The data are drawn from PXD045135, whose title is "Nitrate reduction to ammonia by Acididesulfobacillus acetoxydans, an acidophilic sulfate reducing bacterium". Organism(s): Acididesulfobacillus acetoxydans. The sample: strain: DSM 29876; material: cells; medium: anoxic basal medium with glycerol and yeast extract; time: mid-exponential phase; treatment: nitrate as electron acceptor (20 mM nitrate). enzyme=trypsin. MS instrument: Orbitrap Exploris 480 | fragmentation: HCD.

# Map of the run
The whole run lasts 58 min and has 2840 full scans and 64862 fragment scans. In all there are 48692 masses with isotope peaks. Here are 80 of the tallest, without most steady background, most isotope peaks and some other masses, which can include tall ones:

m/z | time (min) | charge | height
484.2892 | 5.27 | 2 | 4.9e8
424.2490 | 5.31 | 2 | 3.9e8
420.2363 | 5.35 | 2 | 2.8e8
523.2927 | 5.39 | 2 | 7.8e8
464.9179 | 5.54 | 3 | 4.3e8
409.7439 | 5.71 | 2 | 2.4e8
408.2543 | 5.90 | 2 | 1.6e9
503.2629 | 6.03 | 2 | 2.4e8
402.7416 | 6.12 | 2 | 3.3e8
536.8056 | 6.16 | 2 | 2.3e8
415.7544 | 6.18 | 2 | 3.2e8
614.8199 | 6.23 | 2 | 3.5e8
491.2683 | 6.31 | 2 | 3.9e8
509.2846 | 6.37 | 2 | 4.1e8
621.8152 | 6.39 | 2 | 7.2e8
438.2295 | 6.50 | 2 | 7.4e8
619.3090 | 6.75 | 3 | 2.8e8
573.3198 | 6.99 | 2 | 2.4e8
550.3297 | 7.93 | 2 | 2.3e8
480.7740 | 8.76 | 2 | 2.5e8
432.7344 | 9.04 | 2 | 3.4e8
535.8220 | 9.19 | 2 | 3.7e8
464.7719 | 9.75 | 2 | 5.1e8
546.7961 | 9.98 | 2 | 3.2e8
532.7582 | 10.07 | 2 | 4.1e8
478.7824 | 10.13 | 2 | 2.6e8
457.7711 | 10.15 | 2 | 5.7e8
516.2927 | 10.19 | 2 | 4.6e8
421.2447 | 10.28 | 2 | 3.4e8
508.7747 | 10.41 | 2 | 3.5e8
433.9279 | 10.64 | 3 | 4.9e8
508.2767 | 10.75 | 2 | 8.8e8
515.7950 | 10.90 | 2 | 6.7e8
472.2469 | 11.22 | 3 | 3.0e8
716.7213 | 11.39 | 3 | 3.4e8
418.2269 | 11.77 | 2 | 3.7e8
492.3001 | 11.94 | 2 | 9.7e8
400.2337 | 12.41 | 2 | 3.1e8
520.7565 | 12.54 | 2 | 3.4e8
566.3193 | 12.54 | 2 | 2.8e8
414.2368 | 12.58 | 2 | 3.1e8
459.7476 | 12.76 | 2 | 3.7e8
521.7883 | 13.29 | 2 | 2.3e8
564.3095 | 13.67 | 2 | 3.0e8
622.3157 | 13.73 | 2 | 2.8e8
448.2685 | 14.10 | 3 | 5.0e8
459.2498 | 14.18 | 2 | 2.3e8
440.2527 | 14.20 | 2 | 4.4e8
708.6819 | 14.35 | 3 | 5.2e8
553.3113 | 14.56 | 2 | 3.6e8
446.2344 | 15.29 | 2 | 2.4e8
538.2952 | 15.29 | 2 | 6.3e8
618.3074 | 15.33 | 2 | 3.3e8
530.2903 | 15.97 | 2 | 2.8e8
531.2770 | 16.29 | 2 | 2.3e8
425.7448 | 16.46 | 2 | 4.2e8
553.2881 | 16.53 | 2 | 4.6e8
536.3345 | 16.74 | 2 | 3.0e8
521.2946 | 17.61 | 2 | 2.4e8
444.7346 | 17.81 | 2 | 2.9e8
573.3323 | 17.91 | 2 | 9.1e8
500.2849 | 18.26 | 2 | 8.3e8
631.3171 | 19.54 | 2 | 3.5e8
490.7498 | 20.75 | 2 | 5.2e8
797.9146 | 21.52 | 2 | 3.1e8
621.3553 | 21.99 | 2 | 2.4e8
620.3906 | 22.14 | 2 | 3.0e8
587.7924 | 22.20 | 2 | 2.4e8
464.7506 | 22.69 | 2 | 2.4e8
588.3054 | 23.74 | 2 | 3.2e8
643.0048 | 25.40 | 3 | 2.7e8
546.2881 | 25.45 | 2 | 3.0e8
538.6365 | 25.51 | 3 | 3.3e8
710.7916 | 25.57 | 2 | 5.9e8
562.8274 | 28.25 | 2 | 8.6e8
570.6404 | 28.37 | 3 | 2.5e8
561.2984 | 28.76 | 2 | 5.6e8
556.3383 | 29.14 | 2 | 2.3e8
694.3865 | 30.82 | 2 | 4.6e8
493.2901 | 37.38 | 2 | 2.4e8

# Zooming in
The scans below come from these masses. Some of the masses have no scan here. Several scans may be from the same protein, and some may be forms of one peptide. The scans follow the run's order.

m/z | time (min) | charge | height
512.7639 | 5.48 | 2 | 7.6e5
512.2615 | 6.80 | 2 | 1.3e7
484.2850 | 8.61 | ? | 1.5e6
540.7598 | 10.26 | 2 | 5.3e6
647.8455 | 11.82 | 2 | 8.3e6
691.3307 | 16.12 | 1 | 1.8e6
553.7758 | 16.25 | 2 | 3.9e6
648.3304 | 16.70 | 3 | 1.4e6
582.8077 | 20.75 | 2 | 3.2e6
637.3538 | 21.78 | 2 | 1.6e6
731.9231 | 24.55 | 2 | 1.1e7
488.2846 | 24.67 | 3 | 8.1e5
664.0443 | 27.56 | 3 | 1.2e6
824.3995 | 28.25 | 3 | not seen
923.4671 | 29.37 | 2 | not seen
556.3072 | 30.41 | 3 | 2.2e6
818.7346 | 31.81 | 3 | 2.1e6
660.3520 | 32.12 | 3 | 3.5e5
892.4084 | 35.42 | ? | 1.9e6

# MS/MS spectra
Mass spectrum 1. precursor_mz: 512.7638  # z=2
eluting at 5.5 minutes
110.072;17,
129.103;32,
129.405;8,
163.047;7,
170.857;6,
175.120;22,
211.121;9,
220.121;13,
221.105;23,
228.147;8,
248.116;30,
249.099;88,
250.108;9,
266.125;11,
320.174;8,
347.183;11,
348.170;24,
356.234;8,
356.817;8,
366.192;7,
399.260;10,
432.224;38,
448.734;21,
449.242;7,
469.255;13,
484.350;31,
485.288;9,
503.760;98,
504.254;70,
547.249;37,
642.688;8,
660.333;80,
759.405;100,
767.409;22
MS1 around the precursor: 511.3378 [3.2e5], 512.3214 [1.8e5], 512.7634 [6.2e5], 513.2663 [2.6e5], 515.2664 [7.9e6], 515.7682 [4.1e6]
Ion assignments: {"759.405": "y6", "503.760": "precursor-H2O^2+", "249.099": "b2-NH3", "660.333": "y5", "504.254": "precursor-NH3^2+", "432.224": "y3", "547.249": "y4", "248.116": "b2-H2O", "348.170": "b3-NH3", "175.120": "y1", "448.734": "y7^2+", "110.072": "imm H", "266.125": "b2", "347.183": "b3-H2O"}
Leading candidate: QHVIDQER
Probability correct: 99%
Lower-ranked matches: none found

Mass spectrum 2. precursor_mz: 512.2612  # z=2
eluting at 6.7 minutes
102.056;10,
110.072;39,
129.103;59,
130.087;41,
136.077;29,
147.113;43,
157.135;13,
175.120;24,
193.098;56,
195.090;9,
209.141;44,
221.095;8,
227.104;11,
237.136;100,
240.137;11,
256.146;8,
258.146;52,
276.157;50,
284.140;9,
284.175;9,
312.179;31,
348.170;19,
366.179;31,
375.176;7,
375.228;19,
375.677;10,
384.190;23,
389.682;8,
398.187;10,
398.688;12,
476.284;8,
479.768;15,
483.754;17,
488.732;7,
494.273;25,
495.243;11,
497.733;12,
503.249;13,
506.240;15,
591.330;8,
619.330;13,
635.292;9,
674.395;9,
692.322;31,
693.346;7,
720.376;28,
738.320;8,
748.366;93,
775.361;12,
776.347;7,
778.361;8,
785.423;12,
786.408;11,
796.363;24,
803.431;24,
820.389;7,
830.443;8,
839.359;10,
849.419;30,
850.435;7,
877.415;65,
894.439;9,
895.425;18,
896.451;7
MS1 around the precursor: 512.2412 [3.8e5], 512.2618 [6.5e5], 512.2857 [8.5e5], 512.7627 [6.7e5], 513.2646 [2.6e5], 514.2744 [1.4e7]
Ion assignments: {"748.366": "b6", "877.415": "b7", "129.103": "y1-H2O", "193.098": "a2", "258.146": "y2-H2O", "276.157": "y2", "147.113": "y1", "130.087": "y1-NH3", "366.179": "b6-NH3^2+", "849.419": "a7", "136.077": "imm Y", "720.376": "a6", "803.431": "y6", "483.754": "y7^2+", "506.240": "b4", "619.330": "b5", "503.249": "precursor-H2O^2+", "785.423": "y6-H2O", "786.408": "y6-NH3", "102.056": "imm E", "674.395": "y5", "591.330": "a5", "221.095": "b2"}
Leading candidate: GYERIEEK
Probability correct: 99%
Lower-ranked matches: none found

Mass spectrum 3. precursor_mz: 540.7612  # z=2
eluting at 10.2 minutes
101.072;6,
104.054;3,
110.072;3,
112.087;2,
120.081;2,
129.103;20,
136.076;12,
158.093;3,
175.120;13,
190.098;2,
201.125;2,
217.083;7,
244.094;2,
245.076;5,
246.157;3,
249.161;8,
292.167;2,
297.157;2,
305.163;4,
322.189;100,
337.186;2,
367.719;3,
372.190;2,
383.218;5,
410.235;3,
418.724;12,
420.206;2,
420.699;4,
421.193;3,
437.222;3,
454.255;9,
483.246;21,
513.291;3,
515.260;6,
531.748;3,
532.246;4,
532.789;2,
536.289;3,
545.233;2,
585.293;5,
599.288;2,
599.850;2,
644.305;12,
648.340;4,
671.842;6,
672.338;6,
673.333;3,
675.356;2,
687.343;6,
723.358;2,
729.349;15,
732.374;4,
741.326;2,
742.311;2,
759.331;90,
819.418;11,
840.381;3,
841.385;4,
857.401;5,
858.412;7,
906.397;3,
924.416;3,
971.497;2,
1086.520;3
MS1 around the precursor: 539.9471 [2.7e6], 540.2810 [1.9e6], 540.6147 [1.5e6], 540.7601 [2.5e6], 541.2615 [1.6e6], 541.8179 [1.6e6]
Ion assignments: {"322.189": "y2", "759.331": "b7", "483.246": "y8^2+", "175.120": "y1", "418.724": "y7^2+", "644.305": "b6", "819.418": "y7-NH3", "217.083": "a2", "245.076": "b2", "532.246": "precursor-NH3^2+", "305.163": "y2-NH3", "158.093": "y1-NH3", "536.289": "y4", "906.397": "b8", "545.233": "b5", "112.087": "imm R-NH3", "120.081": "imm F", "675.356": "y5-NH3", "741.326": "b7-H2O"}
Leading candidate: DESGRVDFR
Probability correct: 99%
Lower-ranked matches: none found
Likely interfering peptide: LYKQDIQGSMAHAR [z=3] - y2 246.157, y3 383.218, y4 454.255, y5 585.293, b5 648.340, y7 729.349

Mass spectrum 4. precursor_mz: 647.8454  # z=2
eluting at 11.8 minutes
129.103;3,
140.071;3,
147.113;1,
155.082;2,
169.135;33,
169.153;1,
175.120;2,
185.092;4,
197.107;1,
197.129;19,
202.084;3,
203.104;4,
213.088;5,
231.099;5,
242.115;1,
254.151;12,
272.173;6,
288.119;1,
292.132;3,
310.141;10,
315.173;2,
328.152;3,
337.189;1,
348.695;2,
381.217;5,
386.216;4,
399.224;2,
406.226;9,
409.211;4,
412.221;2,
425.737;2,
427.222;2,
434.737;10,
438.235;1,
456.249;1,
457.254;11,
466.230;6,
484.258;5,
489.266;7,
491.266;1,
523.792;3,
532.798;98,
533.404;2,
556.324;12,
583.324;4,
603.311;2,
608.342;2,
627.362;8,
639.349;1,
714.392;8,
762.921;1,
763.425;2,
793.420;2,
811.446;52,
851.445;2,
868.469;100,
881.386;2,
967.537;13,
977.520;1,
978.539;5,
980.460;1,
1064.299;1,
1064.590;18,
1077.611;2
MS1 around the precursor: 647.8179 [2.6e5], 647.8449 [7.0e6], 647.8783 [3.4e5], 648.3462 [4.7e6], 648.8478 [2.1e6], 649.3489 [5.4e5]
Ion assignments: {"868.469": "y9", "532.798": "y11^2+", "811.446": "y8", "169.135": "internal-PV-CO", "197.129": "internal-PV", "1064.590": "y11", "967.537": "y10", "254.151": "internal-PVG", "556.324": "y5", "457.254": "y4", "434.737": "y9^2+", "310.141": "b3-H2O", "406.226": "y8^2+", "714.392": "y7", "627.362": "y6", "272.173": "y2", "466.230": "b5-H2O", "213.088": "b2-H2O", "231.099": "b2", "583.324": "y12^2+", "185.092": "internal-PS", "203.104": "a2", "409.211": "b4-H2O", "386.216": "y3", "328.152": "b3", "523.792": "y11-H2O^2+", "399.224": "a4", "155.082": "internal-GP", "427.222": "b4", "425.737": "y9-H2O^2+", "851.445": "y9-NH3", "348.695": "y7-H2O^2+", "175.120": "y1", "438.235": "internal-PVGPS", "242.115": "internal-GPS"}
Leading candidate: ETPVGPSAVANPR
Probability correct: 99%
Lower-ranked matches: none found

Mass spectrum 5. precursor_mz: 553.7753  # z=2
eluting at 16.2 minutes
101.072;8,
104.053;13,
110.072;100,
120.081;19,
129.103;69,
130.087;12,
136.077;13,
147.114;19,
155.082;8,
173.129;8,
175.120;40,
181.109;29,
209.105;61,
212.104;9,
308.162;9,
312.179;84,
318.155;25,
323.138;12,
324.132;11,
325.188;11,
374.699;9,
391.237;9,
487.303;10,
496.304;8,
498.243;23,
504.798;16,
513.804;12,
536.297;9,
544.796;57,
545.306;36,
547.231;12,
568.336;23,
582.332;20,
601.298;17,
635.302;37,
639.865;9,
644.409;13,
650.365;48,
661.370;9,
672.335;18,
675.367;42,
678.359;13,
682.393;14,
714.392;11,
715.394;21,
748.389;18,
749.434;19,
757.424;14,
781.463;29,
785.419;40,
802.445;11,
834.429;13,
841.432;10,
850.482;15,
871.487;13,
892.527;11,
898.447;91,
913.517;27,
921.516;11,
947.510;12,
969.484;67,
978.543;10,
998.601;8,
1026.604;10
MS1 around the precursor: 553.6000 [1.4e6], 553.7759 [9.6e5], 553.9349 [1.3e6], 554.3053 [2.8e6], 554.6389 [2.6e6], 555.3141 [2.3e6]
Ion assignments: {"110.072": "imm H", "898.447": "y8", "969.484": "y9", "209.105": "b2", "175.120": "y1", "181.109": "a2", "120.081": "imm F", "678.359": "y6", "136.077": "imm Y", "841.432": "y7"}
Leading candidate: HAGYGLGFER
Probability correct: 99%
Lower-ranked matches: none found
Likely interfering peptide: SLREDALKLHADHR [z=3] - y2 312.179, y4 498.243, b5 601.298, y5 635.302, b6 672.335, y6 748.389, b7 785.419, b8 913.517, b9 1026.604

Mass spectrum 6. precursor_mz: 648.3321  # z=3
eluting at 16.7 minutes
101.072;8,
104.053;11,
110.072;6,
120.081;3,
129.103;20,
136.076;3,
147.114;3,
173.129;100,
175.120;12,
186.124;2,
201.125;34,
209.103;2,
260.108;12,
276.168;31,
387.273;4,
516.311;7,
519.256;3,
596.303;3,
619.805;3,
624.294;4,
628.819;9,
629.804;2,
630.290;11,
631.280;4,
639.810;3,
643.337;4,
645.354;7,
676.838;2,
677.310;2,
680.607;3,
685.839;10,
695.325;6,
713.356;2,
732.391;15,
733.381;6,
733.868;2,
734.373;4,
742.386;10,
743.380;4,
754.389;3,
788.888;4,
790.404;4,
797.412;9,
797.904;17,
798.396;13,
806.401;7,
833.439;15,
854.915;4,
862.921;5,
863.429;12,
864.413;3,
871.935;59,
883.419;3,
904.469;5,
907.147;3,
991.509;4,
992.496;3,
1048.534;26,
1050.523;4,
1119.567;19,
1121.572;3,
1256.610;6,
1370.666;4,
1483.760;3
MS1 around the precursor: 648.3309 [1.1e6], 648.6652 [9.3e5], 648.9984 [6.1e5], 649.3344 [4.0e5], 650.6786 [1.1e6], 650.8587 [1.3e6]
Ion assignments: {"173.129": "a2", "871.935": "y16^2+", "201.125": "b2", "1048.534": "y10", "1119.567": "y11", "797.904": "y15-NH3^2+", "732.391": "y6", "833.439": "y7", "260.108": "internal-MQ", "863.429": "y16-NH3^2+", "175.120": "y1", "104.053": "imm M", "685.839": "y13^2+", "742.386": "y14^2+", "797.412": "y15-H2O^2+", "628.819": "y12^2+", "101.072": "imm Q", "516.311": "y4", "806.401": "y15^2+", "645.354": "y5", "733.381": "y14-H2O^2+", "110.072": "imm H", "1256.610": "y12", "862.921": "y16-H2O^2+", "904.469": "y8", "1370.666": "y13", "387.273": "y3", "734.373": "y14-NH3^2+ 13C", "991.509": "y9", "619.805": "y12-H2O^2+", "1483.760": "y14", "733.868": "y14-NH3^2+", "209.103": "internal-HA", "676.838": "y13-H2O^2+"}
Leading candidate: TVMQINHAGSATSEEVIR
Probability correct: 99%
Lower-ranked matches: none found

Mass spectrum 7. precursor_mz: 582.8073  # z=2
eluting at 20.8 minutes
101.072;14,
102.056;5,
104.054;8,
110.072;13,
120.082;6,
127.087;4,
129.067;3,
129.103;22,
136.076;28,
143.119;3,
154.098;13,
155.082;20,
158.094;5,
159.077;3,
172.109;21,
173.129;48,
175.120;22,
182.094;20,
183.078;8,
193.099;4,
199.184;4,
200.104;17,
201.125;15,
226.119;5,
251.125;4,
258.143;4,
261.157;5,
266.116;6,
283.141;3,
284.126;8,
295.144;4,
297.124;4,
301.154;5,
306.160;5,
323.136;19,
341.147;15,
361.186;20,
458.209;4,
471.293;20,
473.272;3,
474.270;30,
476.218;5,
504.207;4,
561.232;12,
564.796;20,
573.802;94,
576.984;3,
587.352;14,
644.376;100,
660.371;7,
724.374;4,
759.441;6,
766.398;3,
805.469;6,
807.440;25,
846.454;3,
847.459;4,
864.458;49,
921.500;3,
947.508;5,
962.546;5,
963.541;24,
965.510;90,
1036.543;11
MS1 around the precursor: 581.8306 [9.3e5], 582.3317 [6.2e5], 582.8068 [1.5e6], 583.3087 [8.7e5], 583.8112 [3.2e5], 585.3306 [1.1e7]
Ion assignments: {"644.376": "y6", "573.802": "precursor-H2O^2+", "965.510": "y9", "864.458": "y8", "474.270": "y4", "136.076": "imm Y", "807.440": "y7", "175.120": "y1", "172.109": "a2", "182.094": "b2-H2O", "361.186": "y3", "200.104": "b2", "341.147": "b4-NH3", "101.072": "a1", "587.352": "y5", "561.232": "b6-NH3", "1036.543": "y10", "183.078": "b2-NH3", "284.126": "b3-NH3", "158.094": "y1-NH3", "947.508": "y9-H2O", "301.154": "b3", "102.056": "imm E", "504.207": "b5-NH3", "159.077": "internal-TG", "846.454": "y8-H2O", "283.141": "b3-H2O"}
Leading candidate: QATGYGLLGER
Probability correct: 99%
Lower-ranked matches: none found

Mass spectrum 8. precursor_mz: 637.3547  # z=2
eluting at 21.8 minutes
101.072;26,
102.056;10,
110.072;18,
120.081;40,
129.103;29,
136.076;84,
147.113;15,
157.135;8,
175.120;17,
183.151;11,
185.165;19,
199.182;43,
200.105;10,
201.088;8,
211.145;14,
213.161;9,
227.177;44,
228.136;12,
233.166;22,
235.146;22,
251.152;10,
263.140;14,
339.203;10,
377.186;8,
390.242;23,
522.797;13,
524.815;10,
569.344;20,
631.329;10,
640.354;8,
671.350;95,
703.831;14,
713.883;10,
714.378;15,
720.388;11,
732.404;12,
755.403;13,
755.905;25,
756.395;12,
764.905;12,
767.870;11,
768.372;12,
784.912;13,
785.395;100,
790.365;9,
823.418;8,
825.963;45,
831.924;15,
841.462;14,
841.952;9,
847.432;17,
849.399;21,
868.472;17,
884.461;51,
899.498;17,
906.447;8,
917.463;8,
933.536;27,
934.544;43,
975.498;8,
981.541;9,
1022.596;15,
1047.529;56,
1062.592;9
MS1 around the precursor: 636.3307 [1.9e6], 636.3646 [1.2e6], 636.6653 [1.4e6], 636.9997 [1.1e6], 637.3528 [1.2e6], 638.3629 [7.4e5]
Ion assignments: {"785.395": "y7", "671.350": "y6", "136.076": "imm Y", "1047.529": "y9", "884.461": "y8", "227.177": "b2", "199.182": "a2", "390.242": "b3", "175.120": "y1", "768.372": "y7-NH3", "102.056": "imm E", "377.186": "internal-YVN"}
Leading candidate: LLYVNPVNGER
Probability correct: 99%
Lower-ranked matches: none found

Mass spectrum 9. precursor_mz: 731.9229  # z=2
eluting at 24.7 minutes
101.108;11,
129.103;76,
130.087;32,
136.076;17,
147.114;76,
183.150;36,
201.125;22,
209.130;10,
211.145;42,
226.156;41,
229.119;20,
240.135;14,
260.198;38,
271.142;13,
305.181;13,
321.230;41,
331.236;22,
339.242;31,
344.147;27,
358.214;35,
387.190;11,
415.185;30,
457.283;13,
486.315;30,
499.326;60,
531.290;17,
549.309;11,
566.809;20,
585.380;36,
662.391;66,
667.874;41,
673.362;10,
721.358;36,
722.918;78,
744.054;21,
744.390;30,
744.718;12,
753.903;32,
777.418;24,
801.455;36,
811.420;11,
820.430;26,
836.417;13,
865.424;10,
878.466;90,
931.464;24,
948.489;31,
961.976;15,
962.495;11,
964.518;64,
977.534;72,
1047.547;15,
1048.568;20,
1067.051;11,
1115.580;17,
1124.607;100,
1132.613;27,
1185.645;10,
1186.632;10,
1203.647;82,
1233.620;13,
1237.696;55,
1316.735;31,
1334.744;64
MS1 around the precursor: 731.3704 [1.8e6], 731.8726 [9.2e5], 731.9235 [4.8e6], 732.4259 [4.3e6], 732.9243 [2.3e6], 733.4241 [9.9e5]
Ion assignments: {"1124.607": "y10", "878.466": "y8", "1203.647": "b11", "722.918": "precursor-H2O^2+", "129.103": "y1-H2O", "147.114": "y1", "977.534": "y9", "662.391": "y6", "1334.744": "y12", "964.518": "b8", "499.326": "y5", "1237.696": "y11", "211.145": "internal-PL", "226.156": "b2", "321.230": "b3-H2O", "667.874": "y12^2+", "260.198": "y2", "801.455": "b7", "183.150": "internal-PL-CO", "585.380": "b5", "358.214": "internal-PLF", "130.087": "y1-NH3", "339.242": "b3", "1316.735": "b12", "486.315": "b4", "1132.613": "b10", "777.418": "y7", "331.236": "y3", "201.125": "internal-VT", "566.809": "b10^2+", "531.290": "b9^2+", "136.076": "imm Y", "1115.580": "b10-NH3", "240.135": "internal-PAA", "457.283": "internal-PLFV", "101.108": "a1", "673.362": "internal-PLFVTD", "209.130": "b2-NH3", "1185.645": "b11-H2O"}
Leading candidate: KPLFVTDYPAAIK
Probability correct: 99%
Lower-ranked matches: none found
Likely interfering peptide: VEDAVQVGDMISAK [z=2] - b2 229.119, y3 305.181, b3 344.147, b4 415.185, y5 549.309, y7 721.358, y8 820.430, y9 948.489, y12 1233.620

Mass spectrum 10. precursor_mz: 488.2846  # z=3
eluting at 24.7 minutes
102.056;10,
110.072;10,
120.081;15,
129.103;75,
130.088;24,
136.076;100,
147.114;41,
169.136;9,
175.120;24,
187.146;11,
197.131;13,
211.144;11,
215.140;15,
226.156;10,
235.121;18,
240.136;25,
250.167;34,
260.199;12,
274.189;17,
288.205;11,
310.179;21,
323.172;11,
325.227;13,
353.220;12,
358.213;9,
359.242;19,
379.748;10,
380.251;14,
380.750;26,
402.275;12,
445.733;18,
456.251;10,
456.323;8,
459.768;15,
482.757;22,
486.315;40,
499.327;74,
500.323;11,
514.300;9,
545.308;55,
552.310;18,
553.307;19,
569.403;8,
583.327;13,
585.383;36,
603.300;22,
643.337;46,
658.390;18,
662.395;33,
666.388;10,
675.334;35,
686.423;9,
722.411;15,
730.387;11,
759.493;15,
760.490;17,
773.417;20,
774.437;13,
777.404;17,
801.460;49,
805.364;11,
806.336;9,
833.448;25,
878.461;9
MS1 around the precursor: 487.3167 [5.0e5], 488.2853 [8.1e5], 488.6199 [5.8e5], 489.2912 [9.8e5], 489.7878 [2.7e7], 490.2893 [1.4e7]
The same neutral mass as scan 9, in a different charge state and at about the same time. The peaks in common include scan 9's b5, b7, y1, y2, y5, y6, y7 and y8.
Ion assignments: {"136.076": "imm Y", "129.103": "y1-H2O", "499.327": "y5", "801.460": "b7", "147.114": "y1", "486.315": "b4", "585.383": "b5", "250.167": "y5^2+", "662.395": "y6", "240.136": "internal-PAA", "130.088": "y1-NH3", "482.757": "b8^2+", "777.404": "y7", "120.081": "imm F", "260.199": "y2", "353.220": "internal-PAAI", "402.275": "y4", "226.156": "b2", "686.423": "b6", "358.213": "internal-PLF", "878.461": "y8"}
Leading candidate: KPLFVTDYPAAIK
Probability correct: 99%
Lower-ranked matches: none found

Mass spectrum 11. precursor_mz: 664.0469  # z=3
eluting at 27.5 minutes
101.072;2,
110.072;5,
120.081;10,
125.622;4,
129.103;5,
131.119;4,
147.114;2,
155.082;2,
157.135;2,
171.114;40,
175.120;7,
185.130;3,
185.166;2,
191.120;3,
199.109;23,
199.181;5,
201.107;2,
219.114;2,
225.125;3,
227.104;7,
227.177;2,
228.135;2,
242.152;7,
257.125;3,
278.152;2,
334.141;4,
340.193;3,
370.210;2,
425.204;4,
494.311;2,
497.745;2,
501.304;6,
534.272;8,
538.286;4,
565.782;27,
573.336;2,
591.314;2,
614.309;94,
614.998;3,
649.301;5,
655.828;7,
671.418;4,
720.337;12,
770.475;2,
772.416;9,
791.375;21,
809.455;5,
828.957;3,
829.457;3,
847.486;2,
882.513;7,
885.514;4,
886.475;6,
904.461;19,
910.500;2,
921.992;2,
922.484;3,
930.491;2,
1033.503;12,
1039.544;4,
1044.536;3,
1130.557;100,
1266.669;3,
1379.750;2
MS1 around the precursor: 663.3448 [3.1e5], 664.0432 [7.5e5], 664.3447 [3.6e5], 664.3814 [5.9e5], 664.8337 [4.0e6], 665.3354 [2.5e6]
Ion assignments: {"242.152": "b2", "129.103": "y1-H2O", "809.455": "y7", "110.072": "imm H", "1039.544": "y9", "225.125": "b2-NH3", "1266.669": "y11", "829.457": "b15^2+", "922.484": "b17^2+", "101.072": "imm Q", "910.500": "y8", "147.114": "y1", "370.210": "b4", "930.491": "y17-NH3^2+", "1379.750": "y12"}
Leading candidate: LQAGQILNIETPHELVSK
Probability correct: 90%
Lower-ranked matches: none found
Likely interfering peptide: TPPELAADIMDR [z=2] - y1 175.120, b2 199.109, b4 425.204, y4 534.272, b5 538.286, y5 649.301, y6 720.337, y7 791.375, y8 904.461, y9 1033.503, y10 1130.557

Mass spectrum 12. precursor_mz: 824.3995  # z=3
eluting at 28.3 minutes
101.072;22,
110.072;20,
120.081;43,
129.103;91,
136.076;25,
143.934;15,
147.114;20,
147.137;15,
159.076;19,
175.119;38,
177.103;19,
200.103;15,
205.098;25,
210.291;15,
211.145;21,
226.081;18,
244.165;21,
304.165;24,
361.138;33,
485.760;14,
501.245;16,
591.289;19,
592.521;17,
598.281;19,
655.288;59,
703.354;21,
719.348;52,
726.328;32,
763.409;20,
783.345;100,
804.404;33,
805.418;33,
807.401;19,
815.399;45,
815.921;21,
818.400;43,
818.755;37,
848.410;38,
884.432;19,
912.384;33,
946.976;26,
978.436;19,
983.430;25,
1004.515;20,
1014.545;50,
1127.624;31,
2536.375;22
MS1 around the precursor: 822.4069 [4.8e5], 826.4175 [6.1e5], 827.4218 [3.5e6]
Ion assignments: {"783.345": "y7", "655.288": "y5", "719.348": "y7-CH4SO", "1014.545": "b9", "120.081": "imm F", "818.400": "precursor-NH3^3+", "175.119": "y1", "361.138": "internal-TGSD", "912.384": "y8", "804.404": "b7", "726.328": "y6", "1127.624": "b10", "983.430": "y9", "136.076": "imm Y", "205.098": "b2", "304.165": "b3", "703.354": "b6", "211.145": "internal-PI", "110.072": "imm H", "177.103": "a2", "591.289": "y5-CH4SO", "884.432": "y17^2+", "159.076": "internal-TG", "501.245": "internal-YVHT"}
Leading candidate: GFVYVHTPIITGSDAEGAGEM[+15.9949]FR picked at isotope +1
Probability correct: 99%
Lower-ranked matches: none found

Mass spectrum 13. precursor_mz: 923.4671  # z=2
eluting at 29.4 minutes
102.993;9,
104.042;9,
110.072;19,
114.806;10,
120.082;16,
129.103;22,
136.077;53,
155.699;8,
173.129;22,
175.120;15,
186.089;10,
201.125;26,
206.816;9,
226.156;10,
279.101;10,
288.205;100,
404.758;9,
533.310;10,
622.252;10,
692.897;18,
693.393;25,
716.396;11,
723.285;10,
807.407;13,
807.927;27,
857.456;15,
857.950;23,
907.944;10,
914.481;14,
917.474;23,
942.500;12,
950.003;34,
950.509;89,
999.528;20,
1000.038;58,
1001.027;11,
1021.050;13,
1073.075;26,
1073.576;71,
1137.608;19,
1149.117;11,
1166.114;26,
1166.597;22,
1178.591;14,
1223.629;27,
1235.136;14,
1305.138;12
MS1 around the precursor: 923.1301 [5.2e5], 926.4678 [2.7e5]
Ion assignments: none made
Leading candidate: unknown

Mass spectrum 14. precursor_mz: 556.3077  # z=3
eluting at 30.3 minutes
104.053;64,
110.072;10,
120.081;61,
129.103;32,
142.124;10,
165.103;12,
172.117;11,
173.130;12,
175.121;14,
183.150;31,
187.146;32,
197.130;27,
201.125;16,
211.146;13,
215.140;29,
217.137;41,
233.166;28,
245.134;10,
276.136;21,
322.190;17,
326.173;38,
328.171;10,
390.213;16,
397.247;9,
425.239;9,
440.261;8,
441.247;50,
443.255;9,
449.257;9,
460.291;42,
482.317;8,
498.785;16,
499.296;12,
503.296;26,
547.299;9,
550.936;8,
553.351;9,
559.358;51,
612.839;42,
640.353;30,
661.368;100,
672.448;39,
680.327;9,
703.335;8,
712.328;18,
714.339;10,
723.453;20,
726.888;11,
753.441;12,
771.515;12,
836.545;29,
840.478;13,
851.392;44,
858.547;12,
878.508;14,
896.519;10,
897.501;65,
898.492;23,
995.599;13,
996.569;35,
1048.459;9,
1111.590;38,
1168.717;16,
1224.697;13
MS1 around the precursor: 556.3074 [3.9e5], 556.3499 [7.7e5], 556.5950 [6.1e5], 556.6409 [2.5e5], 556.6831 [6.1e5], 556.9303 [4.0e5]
Ion assignments: {"661.368": "y12^2+", "897.501": "y8", "104.053": "imm M", "441.247": "y12^3+", "612.839": "y11^2+", "1111.590": "y10", "326.173": "internal-PLD", "996.569": "y9", "187.146": "a2", "183.150": "internal-PL-CO", "640.353": "y5", "215.140": "b2", "197.130": "b2-H2O", "503.296": "y4", "498.785": "y9^2+", "390.213": "y3", "175.121": "y1", "840.478": "y7", "211.146": "internal-PL", "1224.697": "y11", "753.441": "y6", "726.888": "y13^2+", "328.171": "b3-H2O", "110.072": "imm H", "425.239": "internal-PLDV", "449.257": "y8^2+", "547.299": "y10-H2O^2+"}
Leading candidate: LTMPLDVGSLHLTNR
Probability correct: 99%
Lower-ranked matches: none found
Likely interfering peptide: LSGLKPNVSVLVATIR [z=3] - b2 201.125, y4 460.291, y5 559.358, y6 672.448, y7 771.515, y8 858.547, b9 896.519, b10 995.599, y11 1168.717

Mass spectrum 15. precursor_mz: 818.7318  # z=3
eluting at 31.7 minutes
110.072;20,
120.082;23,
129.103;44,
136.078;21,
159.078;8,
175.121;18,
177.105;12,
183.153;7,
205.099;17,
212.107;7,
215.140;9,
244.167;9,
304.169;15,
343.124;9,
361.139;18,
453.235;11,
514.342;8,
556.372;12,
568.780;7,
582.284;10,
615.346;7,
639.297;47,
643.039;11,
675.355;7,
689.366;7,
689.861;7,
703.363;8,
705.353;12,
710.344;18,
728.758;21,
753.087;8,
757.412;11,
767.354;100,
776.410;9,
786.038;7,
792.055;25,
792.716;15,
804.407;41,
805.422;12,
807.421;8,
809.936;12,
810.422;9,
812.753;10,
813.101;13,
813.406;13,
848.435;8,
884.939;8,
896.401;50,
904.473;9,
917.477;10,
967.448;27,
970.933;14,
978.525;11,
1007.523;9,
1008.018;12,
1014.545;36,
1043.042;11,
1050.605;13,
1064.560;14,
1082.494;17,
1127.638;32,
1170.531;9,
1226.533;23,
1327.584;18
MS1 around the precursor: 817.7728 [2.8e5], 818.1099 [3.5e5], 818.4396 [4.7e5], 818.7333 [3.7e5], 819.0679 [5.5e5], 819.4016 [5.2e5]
Ion assignments: {"767.354": "y7", "896.401": "y8", "639.297": "y5", "804.407": "b7", "1014.545": "b9", "1127.638": "b10", "967.448": "y9", "1226.533": "y12", "120.082": "imm F", "136.078": "imm Y", "110.072": "imm H", "175.121": "y1", "361.139": "internal-TGSD", "1327.584": "y13", "710.344": "y6", "205.099": "b2", "304.169": "b3", "177.105": "a2", "453.235": "y3", "582.284": "y4", "215.140": "internal-IT", "703.363": "b6", "159.078": "internal-TG"}
Leading candidate: GFVYVHTPIITGSDAEGAGEMFR
Probability correct: 99%
Lower-ranked matches: none found

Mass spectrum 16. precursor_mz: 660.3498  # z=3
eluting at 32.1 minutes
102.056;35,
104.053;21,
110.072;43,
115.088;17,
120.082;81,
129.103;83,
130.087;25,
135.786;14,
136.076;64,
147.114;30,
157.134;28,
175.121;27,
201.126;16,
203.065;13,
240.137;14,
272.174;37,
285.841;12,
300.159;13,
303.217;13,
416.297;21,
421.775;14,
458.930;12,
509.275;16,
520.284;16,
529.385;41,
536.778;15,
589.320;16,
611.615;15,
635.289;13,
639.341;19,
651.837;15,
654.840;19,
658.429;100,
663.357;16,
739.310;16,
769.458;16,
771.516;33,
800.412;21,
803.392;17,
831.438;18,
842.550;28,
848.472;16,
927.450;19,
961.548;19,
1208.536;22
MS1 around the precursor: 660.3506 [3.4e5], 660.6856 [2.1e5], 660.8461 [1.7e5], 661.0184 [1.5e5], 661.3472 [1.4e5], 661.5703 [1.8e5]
Ion assignments: {"658.429": "y5", "129.103": "y1-H2O", "120.082": "imm F", "136.076": "imm Y", "110.072": "imm H", "529.385": "y4", "102.056": "imm E", "771.516": "y6", "147.114": "y1", "842.550": "y7", "130.087": "y1-NH3", "1208.536": "b11", "416.297": "y3", "421.775": "y7^2+", "203.065": "b2", "303.217": "y2"}
Leading candidate: SDFGHLTYSEAIEILRK
Probability correct: 99%
Lower-ranked matches: none found

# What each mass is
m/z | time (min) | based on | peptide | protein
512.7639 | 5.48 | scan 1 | QHVIDQER | NADP-reducing hydrogenase subunit HndC (A0A8S0WQB3)
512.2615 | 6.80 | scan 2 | GYERIEEK | murA
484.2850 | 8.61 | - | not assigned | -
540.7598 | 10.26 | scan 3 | DESGRVDFR | asnS
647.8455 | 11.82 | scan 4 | ETPVGPSAVANPR | NADH oxidase (A0A8S0W3M4)
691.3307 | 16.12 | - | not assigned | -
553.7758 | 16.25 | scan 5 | HAGYGLGFER | asnS
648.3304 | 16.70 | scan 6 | TVMQINHAGSATSEEVIR | NADH oxidase (A0A8S0W3M4)
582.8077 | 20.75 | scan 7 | QATGYGLLGER | NADP-reducing hydrogenase subunit HndC (A0A8S0WQB3)
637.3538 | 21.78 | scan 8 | LLYVNPVNGER | NADP-reducing hydrogenase subunit HndC (A0A8S0WQB3)
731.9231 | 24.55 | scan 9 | KPLFVTDYPAAIK | asnS
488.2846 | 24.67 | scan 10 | KPLFVTDYPAAIK | asnS
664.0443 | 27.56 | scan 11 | LQAGQILNIETPHELVSK | murA
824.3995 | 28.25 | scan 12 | GFVYVHTPIITGSDAEGAGEM[+15.9949]FR picked at isotope +1 | asnS
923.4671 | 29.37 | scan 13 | not assigned | -
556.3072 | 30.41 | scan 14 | LTMPLDVGSLHLTNR | NADH oxidase (A0A8S0W3M4)
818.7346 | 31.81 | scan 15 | GFVYVHTPIITGSDAEGAGEMFR | asnS
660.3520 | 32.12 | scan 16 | SDFGHLTYSEAIEILRK | asnS
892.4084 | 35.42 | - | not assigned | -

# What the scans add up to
- Scans 1, 7 and 8: 3 peptides of NADP-reducing hydrogenase subunit HndC (DEACI_0389, A0A8S0WQB3). These scans cover residues 206-216, 365-375 and 682-689 of its 708 residues.
- Scans 2 and 11: 2 peptides of UDP-N-acetylglucosamine 1-carboxyvinyltransferase (murA, A0A8S0VVK7). These scans cover residues 73-90 and 397-404 of its 416 residues.
- Scans 3, 5, 9, 10, 12, 15 and 16: 5 peptides of Asparagine--tRNA ligase (asnS, A0A8S0VW59). These scans cover residues 153-175, 187-195, 303-319, 349-361 and 428-437 of its 463 residues.
- Scans 4, 6 and 14: 3 peptides of NADH oxidase (DEACI_1308, A0A8S0W3M4). These scans cover residues 4-18 and 98-128 of its 330 residues.